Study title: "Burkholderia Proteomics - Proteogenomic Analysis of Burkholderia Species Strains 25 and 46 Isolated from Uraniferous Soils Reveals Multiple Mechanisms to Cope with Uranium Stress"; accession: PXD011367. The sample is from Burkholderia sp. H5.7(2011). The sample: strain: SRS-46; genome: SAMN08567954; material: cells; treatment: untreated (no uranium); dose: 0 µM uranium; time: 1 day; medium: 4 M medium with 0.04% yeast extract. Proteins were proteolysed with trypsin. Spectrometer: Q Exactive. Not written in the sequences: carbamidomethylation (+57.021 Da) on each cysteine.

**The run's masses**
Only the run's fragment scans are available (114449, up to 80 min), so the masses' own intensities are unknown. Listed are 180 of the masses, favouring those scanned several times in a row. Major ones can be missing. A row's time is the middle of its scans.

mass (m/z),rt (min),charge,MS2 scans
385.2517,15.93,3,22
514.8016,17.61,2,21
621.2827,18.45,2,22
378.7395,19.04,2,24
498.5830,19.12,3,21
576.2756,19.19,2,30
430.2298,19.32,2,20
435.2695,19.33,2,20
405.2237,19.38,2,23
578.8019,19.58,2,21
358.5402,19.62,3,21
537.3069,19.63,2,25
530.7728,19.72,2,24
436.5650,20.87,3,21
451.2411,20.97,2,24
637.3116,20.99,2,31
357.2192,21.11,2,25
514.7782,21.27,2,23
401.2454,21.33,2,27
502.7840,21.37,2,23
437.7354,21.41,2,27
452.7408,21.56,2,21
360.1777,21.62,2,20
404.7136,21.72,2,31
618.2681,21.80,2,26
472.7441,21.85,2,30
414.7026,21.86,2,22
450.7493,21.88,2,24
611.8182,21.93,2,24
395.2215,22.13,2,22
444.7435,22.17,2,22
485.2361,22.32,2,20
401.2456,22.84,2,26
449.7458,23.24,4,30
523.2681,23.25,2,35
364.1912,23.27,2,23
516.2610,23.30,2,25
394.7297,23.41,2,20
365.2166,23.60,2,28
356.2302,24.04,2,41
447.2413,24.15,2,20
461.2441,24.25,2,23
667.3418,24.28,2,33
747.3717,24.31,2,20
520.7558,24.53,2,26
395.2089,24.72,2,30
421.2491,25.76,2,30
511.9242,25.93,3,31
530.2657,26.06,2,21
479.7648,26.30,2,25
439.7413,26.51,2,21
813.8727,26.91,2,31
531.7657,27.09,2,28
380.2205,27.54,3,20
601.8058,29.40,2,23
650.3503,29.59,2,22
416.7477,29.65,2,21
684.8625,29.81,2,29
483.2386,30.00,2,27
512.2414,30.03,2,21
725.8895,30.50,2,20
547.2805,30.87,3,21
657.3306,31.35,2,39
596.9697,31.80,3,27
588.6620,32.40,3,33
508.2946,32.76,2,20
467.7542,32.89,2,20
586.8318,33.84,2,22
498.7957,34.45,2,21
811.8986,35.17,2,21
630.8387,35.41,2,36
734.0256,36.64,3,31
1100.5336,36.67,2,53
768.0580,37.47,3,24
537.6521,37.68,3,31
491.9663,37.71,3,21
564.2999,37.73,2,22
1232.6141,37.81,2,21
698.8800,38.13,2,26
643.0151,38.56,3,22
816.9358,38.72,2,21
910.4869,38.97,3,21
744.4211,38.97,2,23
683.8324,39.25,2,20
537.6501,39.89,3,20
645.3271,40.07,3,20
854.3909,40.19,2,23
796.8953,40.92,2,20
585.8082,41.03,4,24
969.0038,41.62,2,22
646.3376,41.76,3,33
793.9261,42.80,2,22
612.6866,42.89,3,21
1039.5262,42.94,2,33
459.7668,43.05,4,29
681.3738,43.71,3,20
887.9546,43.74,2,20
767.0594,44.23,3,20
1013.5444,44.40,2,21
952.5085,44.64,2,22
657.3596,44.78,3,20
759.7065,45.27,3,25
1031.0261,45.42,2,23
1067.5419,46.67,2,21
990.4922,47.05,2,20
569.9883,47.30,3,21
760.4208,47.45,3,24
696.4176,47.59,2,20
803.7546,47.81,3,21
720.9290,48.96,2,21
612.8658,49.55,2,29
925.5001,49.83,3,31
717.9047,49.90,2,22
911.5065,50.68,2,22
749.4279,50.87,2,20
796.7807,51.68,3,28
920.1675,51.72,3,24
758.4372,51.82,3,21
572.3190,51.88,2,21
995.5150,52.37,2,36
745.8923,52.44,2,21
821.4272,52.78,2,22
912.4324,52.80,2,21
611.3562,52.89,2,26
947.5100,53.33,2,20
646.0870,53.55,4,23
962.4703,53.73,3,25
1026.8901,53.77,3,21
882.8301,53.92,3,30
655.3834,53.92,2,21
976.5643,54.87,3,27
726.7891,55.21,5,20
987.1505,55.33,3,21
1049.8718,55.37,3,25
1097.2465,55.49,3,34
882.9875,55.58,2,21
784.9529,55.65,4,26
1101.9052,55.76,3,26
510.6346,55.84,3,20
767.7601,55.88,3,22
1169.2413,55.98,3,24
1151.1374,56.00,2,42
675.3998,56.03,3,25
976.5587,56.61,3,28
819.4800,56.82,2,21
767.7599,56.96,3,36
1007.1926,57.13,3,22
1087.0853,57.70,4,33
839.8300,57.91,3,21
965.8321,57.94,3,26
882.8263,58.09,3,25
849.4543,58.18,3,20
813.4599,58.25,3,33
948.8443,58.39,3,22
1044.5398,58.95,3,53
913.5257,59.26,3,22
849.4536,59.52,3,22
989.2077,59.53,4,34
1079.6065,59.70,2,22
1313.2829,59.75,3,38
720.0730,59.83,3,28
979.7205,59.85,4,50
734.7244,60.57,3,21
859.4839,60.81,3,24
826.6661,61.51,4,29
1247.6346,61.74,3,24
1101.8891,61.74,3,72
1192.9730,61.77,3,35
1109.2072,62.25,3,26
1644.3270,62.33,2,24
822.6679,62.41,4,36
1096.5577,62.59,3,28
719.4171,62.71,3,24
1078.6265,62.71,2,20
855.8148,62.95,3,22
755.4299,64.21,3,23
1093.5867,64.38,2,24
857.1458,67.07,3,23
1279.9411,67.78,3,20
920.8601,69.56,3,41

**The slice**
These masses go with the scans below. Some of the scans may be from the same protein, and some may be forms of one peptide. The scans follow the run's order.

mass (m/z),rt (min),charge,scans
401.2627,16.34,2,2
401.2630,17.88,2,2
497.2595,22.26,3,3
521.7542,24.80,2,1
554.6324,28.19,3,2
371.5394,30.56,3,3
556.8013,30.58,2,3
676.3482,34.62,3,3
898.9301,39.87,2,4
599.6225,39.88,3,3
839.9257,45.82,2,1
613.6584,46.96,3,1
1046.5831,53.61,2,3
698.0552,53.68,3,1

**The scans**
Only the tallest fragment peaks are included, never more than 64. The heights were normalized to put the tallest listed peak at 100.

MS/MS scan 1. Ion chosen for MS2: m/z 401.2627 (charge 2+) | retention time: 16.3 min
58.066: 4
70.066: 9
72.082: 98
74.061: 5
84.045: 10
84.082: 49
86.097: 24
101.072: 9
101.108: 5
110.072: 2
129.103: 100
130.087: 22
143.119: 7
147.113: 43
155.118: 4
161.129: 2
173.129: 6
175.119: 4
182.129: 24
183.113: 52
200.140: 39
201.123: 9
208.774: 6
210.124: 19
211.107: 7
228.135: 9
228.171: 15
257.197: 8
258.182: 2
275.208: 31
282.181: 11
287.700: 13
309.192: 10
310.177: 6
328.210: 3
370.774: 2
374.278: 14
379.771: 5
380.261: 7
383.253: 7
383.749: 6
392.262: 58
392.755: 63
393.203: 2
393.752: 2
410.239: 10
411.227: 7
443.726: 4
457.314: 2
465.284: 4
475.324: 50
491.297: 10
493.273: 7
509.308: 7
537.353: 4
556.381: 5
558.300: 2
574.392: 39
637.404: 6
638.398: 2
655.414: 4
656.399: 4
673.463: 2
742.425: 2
Assigned peaks: {"y(1)-H2O": 129.103, "Imm-V": 72.082, "precursor-NH3++": 392.755, "precursor-H2O++": 392.262, "VT-H2O internal": 183.113, "y(4)": 475.324, "Imm-K-NH3": 84.082, "y(1)": 147.113, "a(2)": 200.140, "y(5)": 574.392, "y(2)": 275.208, "y(1)-NH3": 130.087, "b(2)-H2O": 210.124, "VK internal": 228.171, "y(3)": 374.278, "y(5)++": 287.700, "b(4)-H2O": 410.239, "Imm-Q-NH3": 84.045, "b(3)-H2O": 309.192, "b(2)": 228.135, "a(1)": 101.072, "VT internal": 201.123, "y(2)-H2O": 257.197, "b(2)-NH3": 211.107, "b(4)-NH3": 411.227, "b(5)-H2O": 509.308, "b(6)-H2O": 637.404, "VT-CO internal": 173.129, "b(3)-NH3": 310.177, "y(5)-H2O": 556.381, "Imm-T": 74.061, "Imm-K": 101.108, "b(6)": 655.414, "b(6)++": 328.210, "y(4)-H2O": 457.314, "y(2)-NH3": 258.182, "y(6)": 673.463}
Peptide call: QVVTVKK [99%]

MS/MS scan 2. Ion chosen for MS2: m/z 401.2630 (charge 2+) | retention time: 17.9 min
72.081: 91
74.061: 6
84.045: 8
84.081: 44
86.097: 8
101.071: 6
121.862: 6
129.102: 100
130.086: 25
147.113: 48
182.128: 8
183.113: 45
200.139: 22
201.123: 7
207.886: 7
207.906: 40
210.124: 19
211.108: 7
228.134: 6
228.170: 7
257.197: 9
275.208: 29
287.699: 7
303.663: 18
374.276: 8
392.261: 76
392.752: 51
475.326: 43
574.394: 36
Same precursor as scan 1, but 2 min later. Recurring here: that scan's b(2), y(1), y(2), y(3), y(4), y(5) and y(5)++.
Assigned peaks: {"y(1)-H2O": 129.102, "Imm-V": 72.081, "precursor-H2O++": 392.261, "precursor-NH3++": 392.752, "y(1)": 147.113, "VT-H2O internal": 183.113, "Imm-K-NH3": 84.081, "y(4)": 475.326, "y(5)": 574.394, "y(2)": 275.208, "y(1)-NH3": 130.086, "a(2)": 200.139, "b(2)-H2O": 210.124, "y(2)-H2O": 257.197, "Imm-Q-NH3": 84.045, "y(3)": 374.276, "VK internal": 228.170, "b(2)-NH3": 211.108, "VT internal": 201.123, "y(5)++": 287.699, "a(1)": 101.071, "b(2)": 228.134, "Imm-T": 74.061}
Peptide call: QVVTVKK [99%]

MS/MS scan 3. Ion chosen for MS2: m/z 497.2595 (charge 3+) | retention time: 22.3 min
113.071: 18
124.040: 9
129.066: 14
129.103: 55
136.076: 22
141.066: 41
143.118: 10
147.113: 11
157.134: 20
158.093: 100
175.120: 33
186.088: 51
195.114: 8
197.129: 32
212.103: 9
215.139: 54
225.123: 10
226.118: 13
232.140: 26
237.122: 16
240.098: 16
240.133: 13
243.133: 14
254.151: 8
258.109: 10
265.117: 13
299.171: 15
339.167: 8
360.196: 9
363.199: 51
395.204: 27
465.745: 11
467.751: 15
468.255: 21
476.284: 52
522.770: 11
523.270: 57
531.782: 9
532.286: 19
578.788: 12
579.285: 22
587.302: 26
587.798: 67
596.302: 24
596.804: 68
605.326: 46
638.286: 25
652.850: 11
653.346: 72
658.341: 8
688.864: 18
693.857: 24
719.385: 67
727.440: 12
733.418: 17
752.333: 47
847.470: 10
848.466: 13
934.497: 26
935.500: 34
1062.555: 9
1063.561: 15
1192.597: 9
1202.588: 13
Assigned peaks: {"a(2)": 158.093, "y(9)-NH3++": 523.270, "y(4)": 476.284, "b(2)": 186.088, "y(3)": 363.199, "y(5)": 605.326, "y(1)": 175.120, "y(10)-H2O++": 587.302, "y(8)": 934.497, "y(10)++": 596.302, "y(6)": 733.418, "b(3)": 299.171, "y(8)++": 467.751, "y(9)-H2O++": 522.770, "y(11)++": 652.850, "y(7)": 847.470, "y(9)++": 531.782, "y(9)": 1062.555}
Peptide call: NAIEQSNKEISTR [99%]

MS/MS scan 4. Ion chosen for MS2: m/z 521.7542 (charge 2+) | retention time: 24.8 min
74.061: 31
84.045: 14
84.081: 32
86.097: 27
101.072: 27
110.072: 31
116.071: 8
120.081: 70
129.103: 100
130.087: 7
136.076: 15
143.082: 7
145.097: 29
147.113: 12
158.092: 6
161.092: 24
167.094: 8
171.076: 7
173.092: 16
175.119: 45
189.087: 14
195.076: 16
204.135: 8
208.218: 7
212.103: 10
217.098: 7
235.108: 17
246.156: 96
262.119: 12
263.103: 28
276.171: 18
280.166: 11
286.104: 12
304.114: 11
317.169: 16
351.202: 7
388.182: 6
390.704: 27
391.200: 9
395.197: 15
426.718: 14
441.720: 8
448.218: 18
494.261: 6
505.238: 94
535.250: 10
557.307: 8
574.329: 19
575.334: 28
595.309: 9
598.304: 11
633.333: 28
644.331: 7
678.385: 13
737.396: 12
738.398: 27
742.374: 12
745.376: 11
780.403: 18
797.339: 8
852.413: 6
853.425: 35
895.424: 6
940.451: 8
Assigned peaks: {"y(2)": 246.156, "y(5)": 505.238, "Imm-F": 120.081, "y(1)": 175.119, "Imm-K-NH3": 84.081, "y(6)": 633.333, "b(2)": 263.103, "y(7)++": 390.704, "y(7)": 780.403, "y(4)": 448.218, "a(2)": 235.108, "y(6)++": 317.169, "DFK internal": 391.200, "y(8)": 895.424, "KGSD internal": 388.182, "y(1)-NH3": 158.092}
Peptide call: FDFKGSDAR [99%]

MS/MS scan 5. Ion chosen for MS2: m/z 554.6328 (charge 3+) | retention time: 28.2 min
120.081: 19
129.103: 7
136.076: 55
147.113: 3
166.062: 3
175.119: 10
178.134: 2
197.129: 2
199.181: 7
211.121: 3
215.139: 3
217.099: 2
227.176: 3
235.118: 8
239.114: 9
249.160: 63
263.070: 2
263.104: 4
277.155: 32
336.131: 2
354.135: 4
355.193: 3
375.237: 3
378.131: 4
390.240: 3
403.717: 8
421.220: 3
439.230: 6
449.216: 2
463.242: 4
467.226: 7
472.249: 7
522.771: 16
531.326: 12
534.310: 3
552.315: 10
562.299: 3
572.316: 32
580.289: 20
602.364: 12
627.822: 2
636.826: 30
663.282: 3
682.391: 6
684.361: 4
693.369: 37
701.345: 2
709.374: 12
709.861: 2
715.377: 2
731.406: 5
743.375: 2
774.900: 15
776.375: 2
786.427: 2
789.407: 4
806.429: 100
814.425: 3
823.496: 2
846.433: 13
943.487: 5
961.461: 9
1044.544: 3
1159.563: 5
Assigned peaks: {"a(2)": 249.160, "Imm-Y": 136.076, "y(12)++": 693.369, "y(10)++": 572.316, "b(2)": 277.155, "y(11)++": 636.826, "y(9)++": 522.771, "y(13)++": 774.900, "y(1)": 175.119, "y(12)-H2O++": 684.361, "y(6)": 789.407, "b(3)": 390.240, "y(9)": 1044.544, "y(11)-H2O++": 627.822, "y(5)-NH3": 715.377, "b(7)": 786.427}
Peptide call: LYLEVAPSGGKWWR [99%]

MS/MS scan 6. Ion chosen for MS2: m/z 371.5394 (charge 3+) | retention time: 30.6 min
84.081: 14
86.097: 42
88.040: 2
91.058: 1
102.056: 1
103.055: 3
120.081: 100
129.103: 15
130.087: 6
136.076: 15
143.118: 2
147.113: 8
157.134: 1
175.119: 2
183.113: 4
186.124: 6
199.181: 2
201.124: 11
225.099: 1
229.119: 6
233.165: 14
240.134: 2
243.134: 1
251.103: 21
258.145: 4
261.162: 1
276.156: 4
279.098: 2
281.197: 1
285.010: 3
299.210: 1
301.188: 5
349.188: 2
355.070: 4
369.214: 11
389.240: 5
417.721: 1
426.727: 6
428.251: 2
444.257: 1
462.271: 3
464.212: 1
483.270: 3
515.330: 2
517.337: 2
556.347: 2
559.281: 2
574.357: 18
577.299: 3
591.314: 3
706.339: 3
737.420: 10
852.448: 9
Assigned peaks: {"Imm-F": 120.081, "Imm-L/I": 86.097, "DY-CO internal": 251.103, "y(5)": 574.357, "y(1)-H2O": 129.103, "Imm-Y": 136.076, "Imm-K-NH3": 84.081, "a(2)": 233.165, "y(6)++": 369.214, "LD-CO internal": 201.124, "y(6)": 737.420, "y(7)": 852.448, "y(1)": 147.113, "GK internal": 186.124, "y(1)-NH3": 130.087, "LD internal": 229.119, "y(7)++": 426.727, "y(3)": 389.240, "y(2)": 276.156, "y(2)-H2O": 258.145, "YGKI internal": 462.271, "y(8)++": 483.270, "GKIE internal": 428.251, "YGK internal": 349.188, "y(4)": 517.337, "Imm-D": 88.040, "DY internal": 279.098, "y(5)-H2O": 556.347, "Imm-E": 102.056, "b(2)": 261.162, "DYGK internal": 464.212, "GKI internal": 299.210, "IE internal": 243.134, "y(7)-H2O++": 417.721}
Peptide call: FLDYGKIEK [99%]

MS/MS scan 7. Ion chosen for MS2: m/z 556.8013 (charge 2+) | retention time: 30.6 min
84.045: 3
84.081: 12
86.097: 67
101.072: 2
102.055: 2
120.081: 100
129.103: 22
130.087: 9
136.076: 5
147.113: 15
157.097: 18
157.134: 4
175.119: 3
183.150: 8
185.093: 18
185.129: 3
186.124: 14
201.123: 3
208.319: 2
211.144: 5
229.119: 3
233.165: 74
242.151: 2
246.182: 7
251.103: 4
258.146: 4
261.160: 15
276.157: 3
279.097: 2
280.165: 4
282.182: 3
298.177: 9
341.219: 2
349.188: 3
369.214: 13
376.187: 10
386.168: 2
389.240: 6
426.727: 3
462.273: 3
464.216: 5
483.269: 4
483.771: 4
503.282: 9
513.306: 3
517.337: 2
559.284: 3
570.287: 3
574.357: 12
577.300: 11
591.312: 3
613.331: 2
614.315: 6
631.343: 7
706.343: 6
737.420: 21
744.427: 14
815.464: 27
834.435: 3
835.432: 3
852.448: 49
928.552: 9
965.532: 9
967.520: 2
The same neutral mass as scan 6, in a different charge state and at about the same time. The peaks in common include that scan's y(3), y(4), y(5), y(6), y(6)++, y(7), y(7)++ and y(8)++.
Assigned peaks: {"Imm-F": 120.081, "a(2)": 233.165, "Imm-L/I": 86.097, "y(7)": 852.448, "y(1)-H2O": 129.103, "y(6)": 737.420, "b(2)": 261.160, "y(1)": 147.113, "GK internal": 186.124, "y(6)++": 369.214, "y(5)": 574.357, "Imm-K-NH3": 84.081, "b(3)": 376.187, "y(8)": 965.532, "y(1)-NH3": 130.087, "y(3)": 389.240, "DYGK internal": 464.216, "Imm-Y": 136.076, "y(2)-H2O": 258.146, "DY-CO internal": 251.103, "y(8)++ 13C": 483.771, "y(8)++": 483.269, "YGKI internal": 462.273, "y(2)": 276.157, "YGK internal": 349.188, "y(7)-H2O 13C": 835.432, "y(7)-H2O": 834.435, "y(7)++": 426.727, "Imm-E-H2O": 84.045, "LD internal": 229.119, "LD-CO internal": 201.123, "y(4)": 517.337, "DY internal": 279.097, "Imm-E": 102.055}
Peptide call: FLDYGKIEK [99%]
Looks chimeric with: SPIALQGAEVK/2 at m/z 556.82, with b(2) 185.093, y(2) 246.182, b(3) 298.177, y(5) 503.282, y(6) 631.343, y(7) 744.427, y(8) 815.464, y(9) 928.552

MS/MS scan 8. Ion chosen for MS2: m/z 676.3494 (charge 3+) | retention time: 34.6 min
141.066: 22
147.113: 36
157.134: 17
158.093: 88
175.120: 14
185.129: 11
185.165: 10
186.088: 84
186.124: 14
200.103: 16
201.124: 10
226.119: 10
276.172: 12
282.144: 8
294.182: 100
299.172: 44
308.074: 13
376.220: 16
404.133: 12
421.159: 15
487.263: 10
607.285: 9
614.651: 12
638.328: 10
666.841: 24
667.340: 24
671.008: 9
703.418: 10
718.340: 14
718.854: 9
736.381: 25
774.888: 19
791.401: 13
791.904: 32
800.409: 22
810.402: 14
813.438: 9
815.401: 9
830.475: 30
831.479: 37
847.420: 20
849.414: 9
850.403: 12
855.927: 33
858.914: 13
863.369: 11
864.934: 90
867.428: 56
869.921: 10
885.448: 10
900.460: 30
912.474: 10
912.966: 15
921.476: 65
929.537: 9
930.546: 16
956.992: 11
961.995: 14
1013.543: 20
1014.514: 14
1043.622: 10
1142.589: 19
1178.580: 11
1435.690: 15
Relative to scan 3, this peptide measures about 537.27 Da heavier. Shared peaks include scan 3's b(2) and b(3). Shifted by that mass, divided by the ion's charge: that scan's y(3) to 900.460 (y(7) here), y(4) to 1013.543 (y(8) here), y(5) to 1142.589 (y(9) here), y(9)++ to 800.409 (y(13)++ here), y(10)++ to 864.934 (y(14)++ here).
Assigned peaks: {"y(2)": 294.182, "y(14)++": 864.934, "a(2)": 158.093, "b(2)": 186.088, "y(15)++": 921.476, "b(15)++": 867.428, "b(3)": 299.172, "y(1)": 147.113, "y(14)-H2O++": 855.927, "y(13)-NH3++": 791.904, "y(7)": 900.460, "b(13)++": 736.381, "y(13)++": 800.409, "y(8)": 1013.543, "y(9)": 1142.589, "AI-CO internal": 157.134, "y(15)-NH3++": 912.966, "y(13)-H2O++": 791.401, "b(15)-NH3++": 858.914, "y(15)+++": 614.651, "y(2)-H2O": 276.172, "y(16)++": 956.992, "AI internal": 185.129, "y(16)+++": 638.328, "b(8)": 885.448, "IS internal": 201.124, "y(15)-H2O++": 912.474, "b(3)-NH3": 282.144}
Peptide call: NAIEQSNKEISTRFDFK [99%]

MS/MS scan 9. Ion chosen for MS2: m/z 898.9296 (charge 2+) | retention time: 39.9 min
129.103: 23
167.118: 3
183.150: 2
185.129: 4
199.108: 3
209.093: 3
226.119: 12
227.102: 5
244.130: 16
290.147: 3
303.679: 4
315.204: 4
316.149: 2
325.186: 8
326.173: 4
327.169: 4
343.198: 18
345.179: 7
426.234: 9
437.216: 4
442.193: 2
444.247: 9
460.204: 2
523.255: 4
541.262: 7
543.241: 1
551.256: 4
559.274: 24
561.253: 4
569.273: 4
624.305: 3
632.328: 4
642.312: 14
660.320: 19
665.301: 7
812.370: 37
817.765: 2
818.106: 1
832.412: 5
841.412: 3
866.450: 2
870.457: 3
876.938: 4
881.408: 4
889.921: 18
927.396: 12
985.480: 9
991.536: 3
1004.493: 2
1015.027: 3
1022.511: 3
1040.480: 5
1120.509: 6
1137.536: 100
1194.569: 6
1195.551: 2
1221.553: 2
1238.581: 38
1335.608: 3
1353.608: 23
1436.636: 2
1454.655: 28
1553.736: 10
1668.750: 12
Assigned peaks: {"y(9)": 1137.536, "y(10)": 1238.581, "y(6)": 812.370, "y(12)": 1454.655, "b(5)": 559.274, "y(11)": 1353.608, "b(6)": 660.320, "precursor-H2O++": 889.921, "b(3)": 343.198, "b(2)": 244.130, "b(6)-H2O": 642.312, "y(7)": 927.396, "y(14)": 1668.750, "b(2)-H2O": 226.119, "y(13)": 1553.736, "b(4)": 444.247, "b(9)": 985.480, "b(4)-H2O": 426.234, "b(3)-H2O": 325.186, "y(5)": 665.301, "b(5)-H2O": 541.262, "y(9)-NH3": 1120.509, "y(8)": 1040.480, "b(14)++": 832.412, "b(2)-NH3": 227.102, "y(4)": 551.256, "a(6)": 632.328, "y(3)": 437.216, "a(3)": 315.204, "y(9)++": 569.273, "b(3)-NH3": 326.173, "y(2)": 290.147, "b(8)": 870.457, "TP internal": 199.108, "y(11)-H2O": 1335.608, "y(12)-H2O": 1436.636, "y(10)-NH3": 1221.553, "DVT internal": 316.149}
Peptide call: KDVTDTPLDFNNFRD [99%]

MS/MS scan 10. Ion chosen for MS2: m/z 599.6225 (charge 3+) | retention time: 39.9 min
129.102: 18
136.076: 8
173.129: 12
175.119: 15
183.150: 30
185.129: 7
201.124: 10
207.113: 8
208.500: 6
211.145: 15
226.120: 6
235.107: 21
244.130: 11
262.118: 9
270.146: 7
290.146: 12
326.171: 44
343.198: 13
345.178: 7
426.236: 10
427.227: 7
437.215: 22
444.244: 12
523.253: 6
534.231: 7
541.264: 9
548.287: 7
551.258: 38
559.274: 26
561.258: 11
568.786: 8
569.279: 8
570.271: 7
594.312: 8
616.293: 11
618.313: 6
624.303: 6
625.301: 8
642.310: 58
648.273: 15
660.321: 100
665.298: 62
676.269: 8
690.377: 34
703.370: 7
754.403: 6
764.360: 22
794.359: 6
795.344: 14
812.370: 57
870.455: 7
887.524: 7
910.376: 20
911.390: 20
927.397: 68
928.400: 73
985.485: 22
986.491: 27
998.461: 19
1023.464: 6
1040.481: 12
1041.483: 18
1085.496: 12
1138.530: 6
The same neutral mass as scan 9, in a different charge state and at about the same time. The peaks in common include scan 9's b(9), y(2), y(3), y(4), y(5), y(6), y(7) and y(8).
Assigned peaks: {"b(6)": 660.321, "y(7) 13C": 928.400, "y(7)": 927.397, "y(5)": 665.298, "b(6)-H2O": 642.310, "y(6)": 812.370, "b(3)-NH3": 326.171, "y(4)": 551.258, "PL-CO internal": 183.150, "b(9) 13C": 986.491, "b(5)": 559.274, "b(9)": 985.485, "y(3)": 437.215, "y(7)-NH3": 910.376, "y(5)-NH3": 648.273, "PL internal": 211.145, "y(6)-NH3": 795.344, "b(3)": 343.198, "y(2)": 290.146, "b(4)": 444.244, "VT-CO internal": 173.129, "y(8)": 1040.481, "b(2)": 244.130, "VT internal": 201.124, "b(4)-H2O": 426.236, "FN internal": 262.118, "b(5)-H2O": 541.264, "b(8)": 870.455, "y(4)-NH3": 534.231, "y(8)-NH3": 1023.464, "b(2)-H2O": 226.120, "y(6)-H2O": 794.359}
Peptide call: KDVTDTPLDFNNFRD [99%]

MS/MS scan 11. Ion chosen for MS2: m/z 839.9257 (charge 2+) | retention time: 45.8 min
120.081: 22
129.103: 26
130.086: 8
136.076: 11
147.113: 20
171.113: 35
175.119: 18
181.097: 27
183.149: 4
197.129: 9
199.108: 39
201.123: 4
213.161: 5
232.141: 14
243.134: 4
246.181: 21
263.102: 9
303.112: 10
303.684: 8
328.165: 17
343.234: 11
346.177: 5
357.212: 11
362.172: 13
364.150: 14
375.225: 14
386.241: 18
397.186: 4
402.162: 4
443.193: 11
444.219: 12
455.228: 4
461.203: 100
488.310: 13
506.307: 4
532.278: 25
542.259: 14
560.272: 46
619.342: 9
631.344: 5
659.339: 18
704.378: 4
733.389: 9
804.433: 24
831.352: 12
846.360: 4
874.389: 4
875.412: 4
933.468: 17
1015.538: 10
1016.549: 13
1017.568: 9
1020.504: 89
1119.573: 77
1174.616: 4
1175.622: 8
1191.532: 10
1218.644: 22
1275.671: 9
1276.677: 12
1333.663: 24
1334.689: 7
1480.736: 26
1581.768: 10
Assigned peaks: nothing assigned
Peptide call: no confident match

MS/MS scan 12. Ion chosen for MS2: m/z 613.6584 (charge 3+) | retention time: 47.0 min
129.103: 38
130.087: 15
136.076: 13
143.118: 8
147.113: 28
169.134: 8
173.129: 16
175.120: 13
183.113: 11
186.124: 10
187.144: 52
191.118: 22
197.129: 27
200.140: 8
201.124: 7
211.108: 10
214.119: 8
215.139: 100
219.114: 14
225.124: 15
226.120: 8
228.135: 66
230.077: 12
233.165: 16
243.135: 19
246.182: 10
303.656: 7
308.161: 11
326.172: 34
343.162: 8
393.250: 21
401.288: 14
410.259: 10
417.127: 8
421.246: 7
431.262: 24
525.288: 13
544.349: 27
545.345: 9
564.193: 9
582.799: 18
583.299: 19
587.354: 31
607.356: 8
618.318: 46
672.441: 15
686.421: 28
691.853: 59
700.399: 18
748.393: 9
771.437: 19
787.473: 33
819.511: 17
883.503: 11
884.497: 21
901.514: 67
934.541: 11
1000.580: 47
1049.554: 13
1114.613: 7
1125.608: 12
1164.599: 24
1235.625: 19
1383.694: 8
Assigned peaks: {"a(2)": 215.139, "QV internal": 228.135, "y(12)++": 691.853, "y(11)++": 618.318, "y(1)-H2O": 129.103, "b(3)-H2O": 326.172, "y(1)": 147.113, "y(5)": 544.349, "y(4)": 431.262, "y(10)": 1164.599, "FA-CO internal": 191.118, "y(11)": 1235.625, "y(10)++ 13C": 583.299, "b(2)": 243.135, "y(10)++": 582.799, "y(7)": 819.511, "y(6)": 672.441, "b(2)-H2O": 225.124, "y(1)-NH3": 130.087, "FA internal": 219.114, "y(9)++": 525.288, "y(8)": 934.541, "y(2)": 246.182, "y(7)++": 410.259, "y(13)++": 748.393, "QV-CO internal": 200.140, "ADDD internal": 417.127}
Peptide call: ELTLFADDDFKLGQVK [99%]

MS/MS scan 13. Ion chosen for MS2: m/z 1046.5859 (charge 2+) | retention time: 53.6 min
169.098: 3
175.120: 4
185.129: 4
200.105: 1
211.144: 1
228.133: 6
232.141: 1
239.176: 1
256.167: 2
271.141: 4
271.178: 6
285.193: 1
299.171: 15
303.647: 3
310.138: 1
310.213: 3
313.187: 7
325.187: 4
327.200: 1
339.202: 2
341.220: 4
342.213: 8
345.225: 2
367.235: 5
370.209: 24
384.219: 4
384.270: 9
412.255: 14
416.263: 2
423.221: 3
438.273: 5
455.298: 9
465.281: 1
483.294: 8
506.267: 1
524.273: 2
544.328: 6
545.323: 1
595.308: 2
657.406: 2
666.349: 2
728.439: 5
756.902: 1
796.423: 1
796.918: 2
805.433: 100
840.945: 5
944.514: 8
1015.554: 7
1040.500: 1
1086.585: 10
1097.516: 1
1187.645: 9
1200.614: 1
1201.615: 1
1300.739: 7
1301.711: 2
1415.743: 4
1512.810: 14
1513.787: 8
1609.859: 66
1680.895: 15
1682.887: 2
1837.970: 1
Assigned peaks: {"y(17)++": 805.433, "y(17)": 1609.859, "AAGV internal": 299.171, "y(18)": 1680.895, "b(5)": 412.255, "y(16)": 1512.810, "y(12)": 1086.585, "y(13)": 1187.645, "a(6)": 455.298, "b(6)": 483.294, "y(10)": 944.514, "y(11)": 1015.554, "b(4)": 313.187, "y(14)": 1300.739, "AGV internal": 228.133, "y(6)": 544.328, "y(18)++": 840.945, "y(8)": 728.439, "y(15)": 1415.743, "GVAP internal": 325.187, "b(2)": 185.129, "y(1)": 175.120, "AP internal": 169.098, "y(4)": 416.263, "y(3)": 345.225, "y(7)": 657.406, "y(17)-NH3++": 796.918, "b(3)": 256.167, "PPDLTA internal": 595.308, "PPDLT internal": 524.273, "PPD internal": 310.138, "y(16)++": 756.902, "y(2)": 232.141, "a(4)": 285.193, "b(6)-H2O": 465.281, "AAG internal": 200.105, "y(17)-H2O++": 796.423}
Peptide call: IAAGVAPPDLTAASEALGAALGR [90%]

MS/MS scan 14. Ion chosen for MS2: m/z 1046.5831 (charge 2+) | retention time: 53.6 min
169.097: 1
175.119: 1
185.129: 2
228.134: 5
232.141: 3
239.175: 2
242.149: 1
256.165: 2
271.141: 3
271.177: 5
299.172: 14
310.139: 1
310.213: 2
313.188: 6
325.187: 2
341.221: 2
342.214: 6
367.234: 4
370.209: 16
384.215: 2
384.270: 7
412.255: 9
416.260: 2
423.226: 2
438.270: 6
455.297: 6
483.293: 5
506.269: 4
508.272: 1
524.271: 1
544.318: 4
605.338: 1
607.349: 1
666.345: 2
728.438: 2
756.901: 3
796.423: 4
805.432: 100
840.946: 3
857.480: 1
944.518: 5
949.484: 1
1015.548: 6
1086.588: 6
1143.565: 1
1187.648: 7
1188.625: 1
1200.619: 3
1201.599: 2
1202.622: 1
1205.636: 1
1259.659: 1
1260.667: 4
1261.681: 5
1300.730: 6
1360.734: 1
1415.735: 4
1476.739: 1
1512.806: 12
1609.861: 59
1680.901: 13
The same precursor as scan 13 and at about the same time. Shared peaks include scan 13's y(14), y(15), y(16), y(16)++, y(17), y(17)++, y(18) and y(18)++.
Assigned peaks: {"y(17)++": 805.432, "y(17)": 1609.861, "AAGV internal": 299.172, "y(18)": 1680.901, "y(16)": 1512.806, "b(5)": 412.255, "y(13)": 1187.648, "b(4)": 313.188, "y(12)": 1086.588, "y(11)": 1015.548, "a(6)": 455.297, "y(14)": 1300.730, "b(6)": 483.293, "y(10)": 944.518, "AGV internal": 228.134, "y(15)": 1415.735, "y(17)-H2O++": 796.423, "y(6)": 544.318, "y(18)++": 840.946, "y(16)++": 756.901, "y(2)": 232.141, "b(3)": 256.165, "PPDL internal": 423.226, "y(4)": 416.260, "y(8)": 728.438, "b(2)": 185.129, "GVAP internal": 325.187, "AP internal": 169.097, "y(1)": 175.119, "y(9)": 857.480, "PPD internal": 310.139, "y(11)++": 508.272, "PPDLT internal": 524.271, "ALG internal": 242.149}
Peptide call: IAAGVAPPDLTAASEALGAALGR [99%]

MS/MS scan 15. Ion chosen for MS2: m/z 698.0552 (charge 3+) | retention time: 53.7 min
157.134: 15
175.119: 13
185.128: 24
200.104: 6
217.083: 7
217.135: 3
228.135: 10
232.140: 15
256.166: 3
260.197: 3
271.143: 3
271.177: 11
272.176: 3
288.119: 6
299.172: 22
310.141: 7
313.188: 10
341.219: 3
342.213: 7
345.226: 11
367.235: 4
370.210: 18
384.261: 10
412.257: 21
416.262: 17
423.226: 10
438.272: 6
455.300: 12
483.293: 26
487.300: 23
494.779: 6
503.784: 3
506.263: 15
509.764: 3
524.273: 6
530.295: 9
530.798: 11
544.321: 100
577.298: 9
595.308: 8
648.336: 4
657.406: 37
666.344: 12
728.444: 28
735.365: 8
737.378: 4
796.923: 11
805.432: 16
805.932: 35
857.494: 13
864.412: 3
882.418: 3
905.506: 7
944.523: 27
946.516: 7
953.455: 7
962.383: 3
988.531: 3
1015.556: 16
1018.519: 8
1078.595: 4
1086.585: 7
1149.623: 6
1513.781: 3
Same neutral mass as scan 14, at another charge and at about the same time. Shared peaks include that scan's y(2), y(4), y(6), y(8), y(10), y(11), y(12) and y(17)++.
Assigned peaks: {"y(6)": 544.321, "y(7)": 657.406, "y(8)": 728.444, "y(10)": 944.523, "b(6)": 483.293, "b(2)": 185.128, "y(5)": 487.300, "AAGV internal": 299.172, "b(5)": 412.257, "y(4)": 416.262, "y(17)++": 805.432, "y(11)": 1015.556, "y(2)": 232.140, "a(2)": 157.134, "y(1)": 175.119, "a(6)": 455.300, "y(17)-NH3++": 796.923, "y(3)": 345.226, "PPDL internal": 423.226, "b(4)": 313.188, "a(5)": 384.261, "AGV internal": 228.135, "PPDLTA internal": 595.308, "y(12)": 1086.585, "b(10)": 905.506, "PPD internal": 310.141, "SE internal": 217.083, "PPDLT internal": 524.273, "AAG internal": 200.104, "ASE internal": 288.119, "b(3)": 256.166}
Peptide call: IAAGVAPPDLTAASEALGAALGR [99%]

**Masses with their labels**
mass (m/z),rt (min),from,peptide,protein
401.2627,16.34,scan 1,QVVTVKK,Nucleotide-binding protein BW685_10405 (A0A1J8V3J8)
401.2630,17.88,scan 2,QVVTVKK,Nucleotide-binding protein BW685_10405 (A0A1J8V3J8)
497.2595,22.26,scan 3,NAIEQSNKEISTR,Nucleotide-binding protein BW685_10405 (A0A1J8V3J8)
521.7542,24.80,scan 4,FDFKGSDAR,Nucleotide-binding protein BW685_10405 (A0A1J8V3J8)
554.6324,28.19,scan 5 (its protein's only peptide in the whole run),LYLEVAPSGGKWWR,Integrase arm-type DNA-binding domain-containing protein (A0A8I1AM75) (rests on one peptide)
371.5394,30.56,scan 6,FLDYGKIEK,Nucleotide-binding protein BW685_10405 (A0A1J8V3J8)
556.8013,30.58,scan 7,FLDYGKIEK,Nucleotide-binding protein BW685_10405 (A0A1J8V3J8)
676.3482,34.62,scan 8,NAIEQSNKEISTRFDFK,Nucleotide-binding protein BW685_10405 (A0A1J8V3J8)
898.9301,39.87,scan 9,KDVTDTPLDFNNFRD,Nucleotide-binding protein BW685_10405 (A0A1J8V3J8)
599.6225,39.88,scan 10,KDVTDTPLDFNNFRD,Nucleotide-binding protein BW685_10405 (A0A1J8V3J8)
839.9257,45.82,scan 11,unassigned,-
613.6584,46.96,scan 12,ELTLFADDDFKLGQVK,Nucleotide-binding protein BW685_10405 (A0A1J8V3J8)
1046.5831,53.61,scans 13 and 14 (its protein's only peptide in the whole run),IAAGVAPPDLTAASEALGAALGR,Scaffold protein FimL second domain-containing protein (A0AA89CIN3) (rests on one peptide)
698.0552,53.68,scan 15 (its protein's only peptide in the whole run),IAAGVAPPDLTAASEALGAALGR,Scaffold protein FimL second domain-containing protein (A0AA89CIN3) (rests on one peptide)

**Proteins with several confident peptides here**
- Scans 1, 2, 3, 4, 6, 7, 8, 9, 10 and 12: 7 peptides of Nucleotide-binding protein BW685_10405 (BW685_10405, A0A1J8V3J8, Burkholderia ubonensis). These scans cover residues 17-38, 45-60, 76-84, 92-98 and 147-161 of its 161 residues.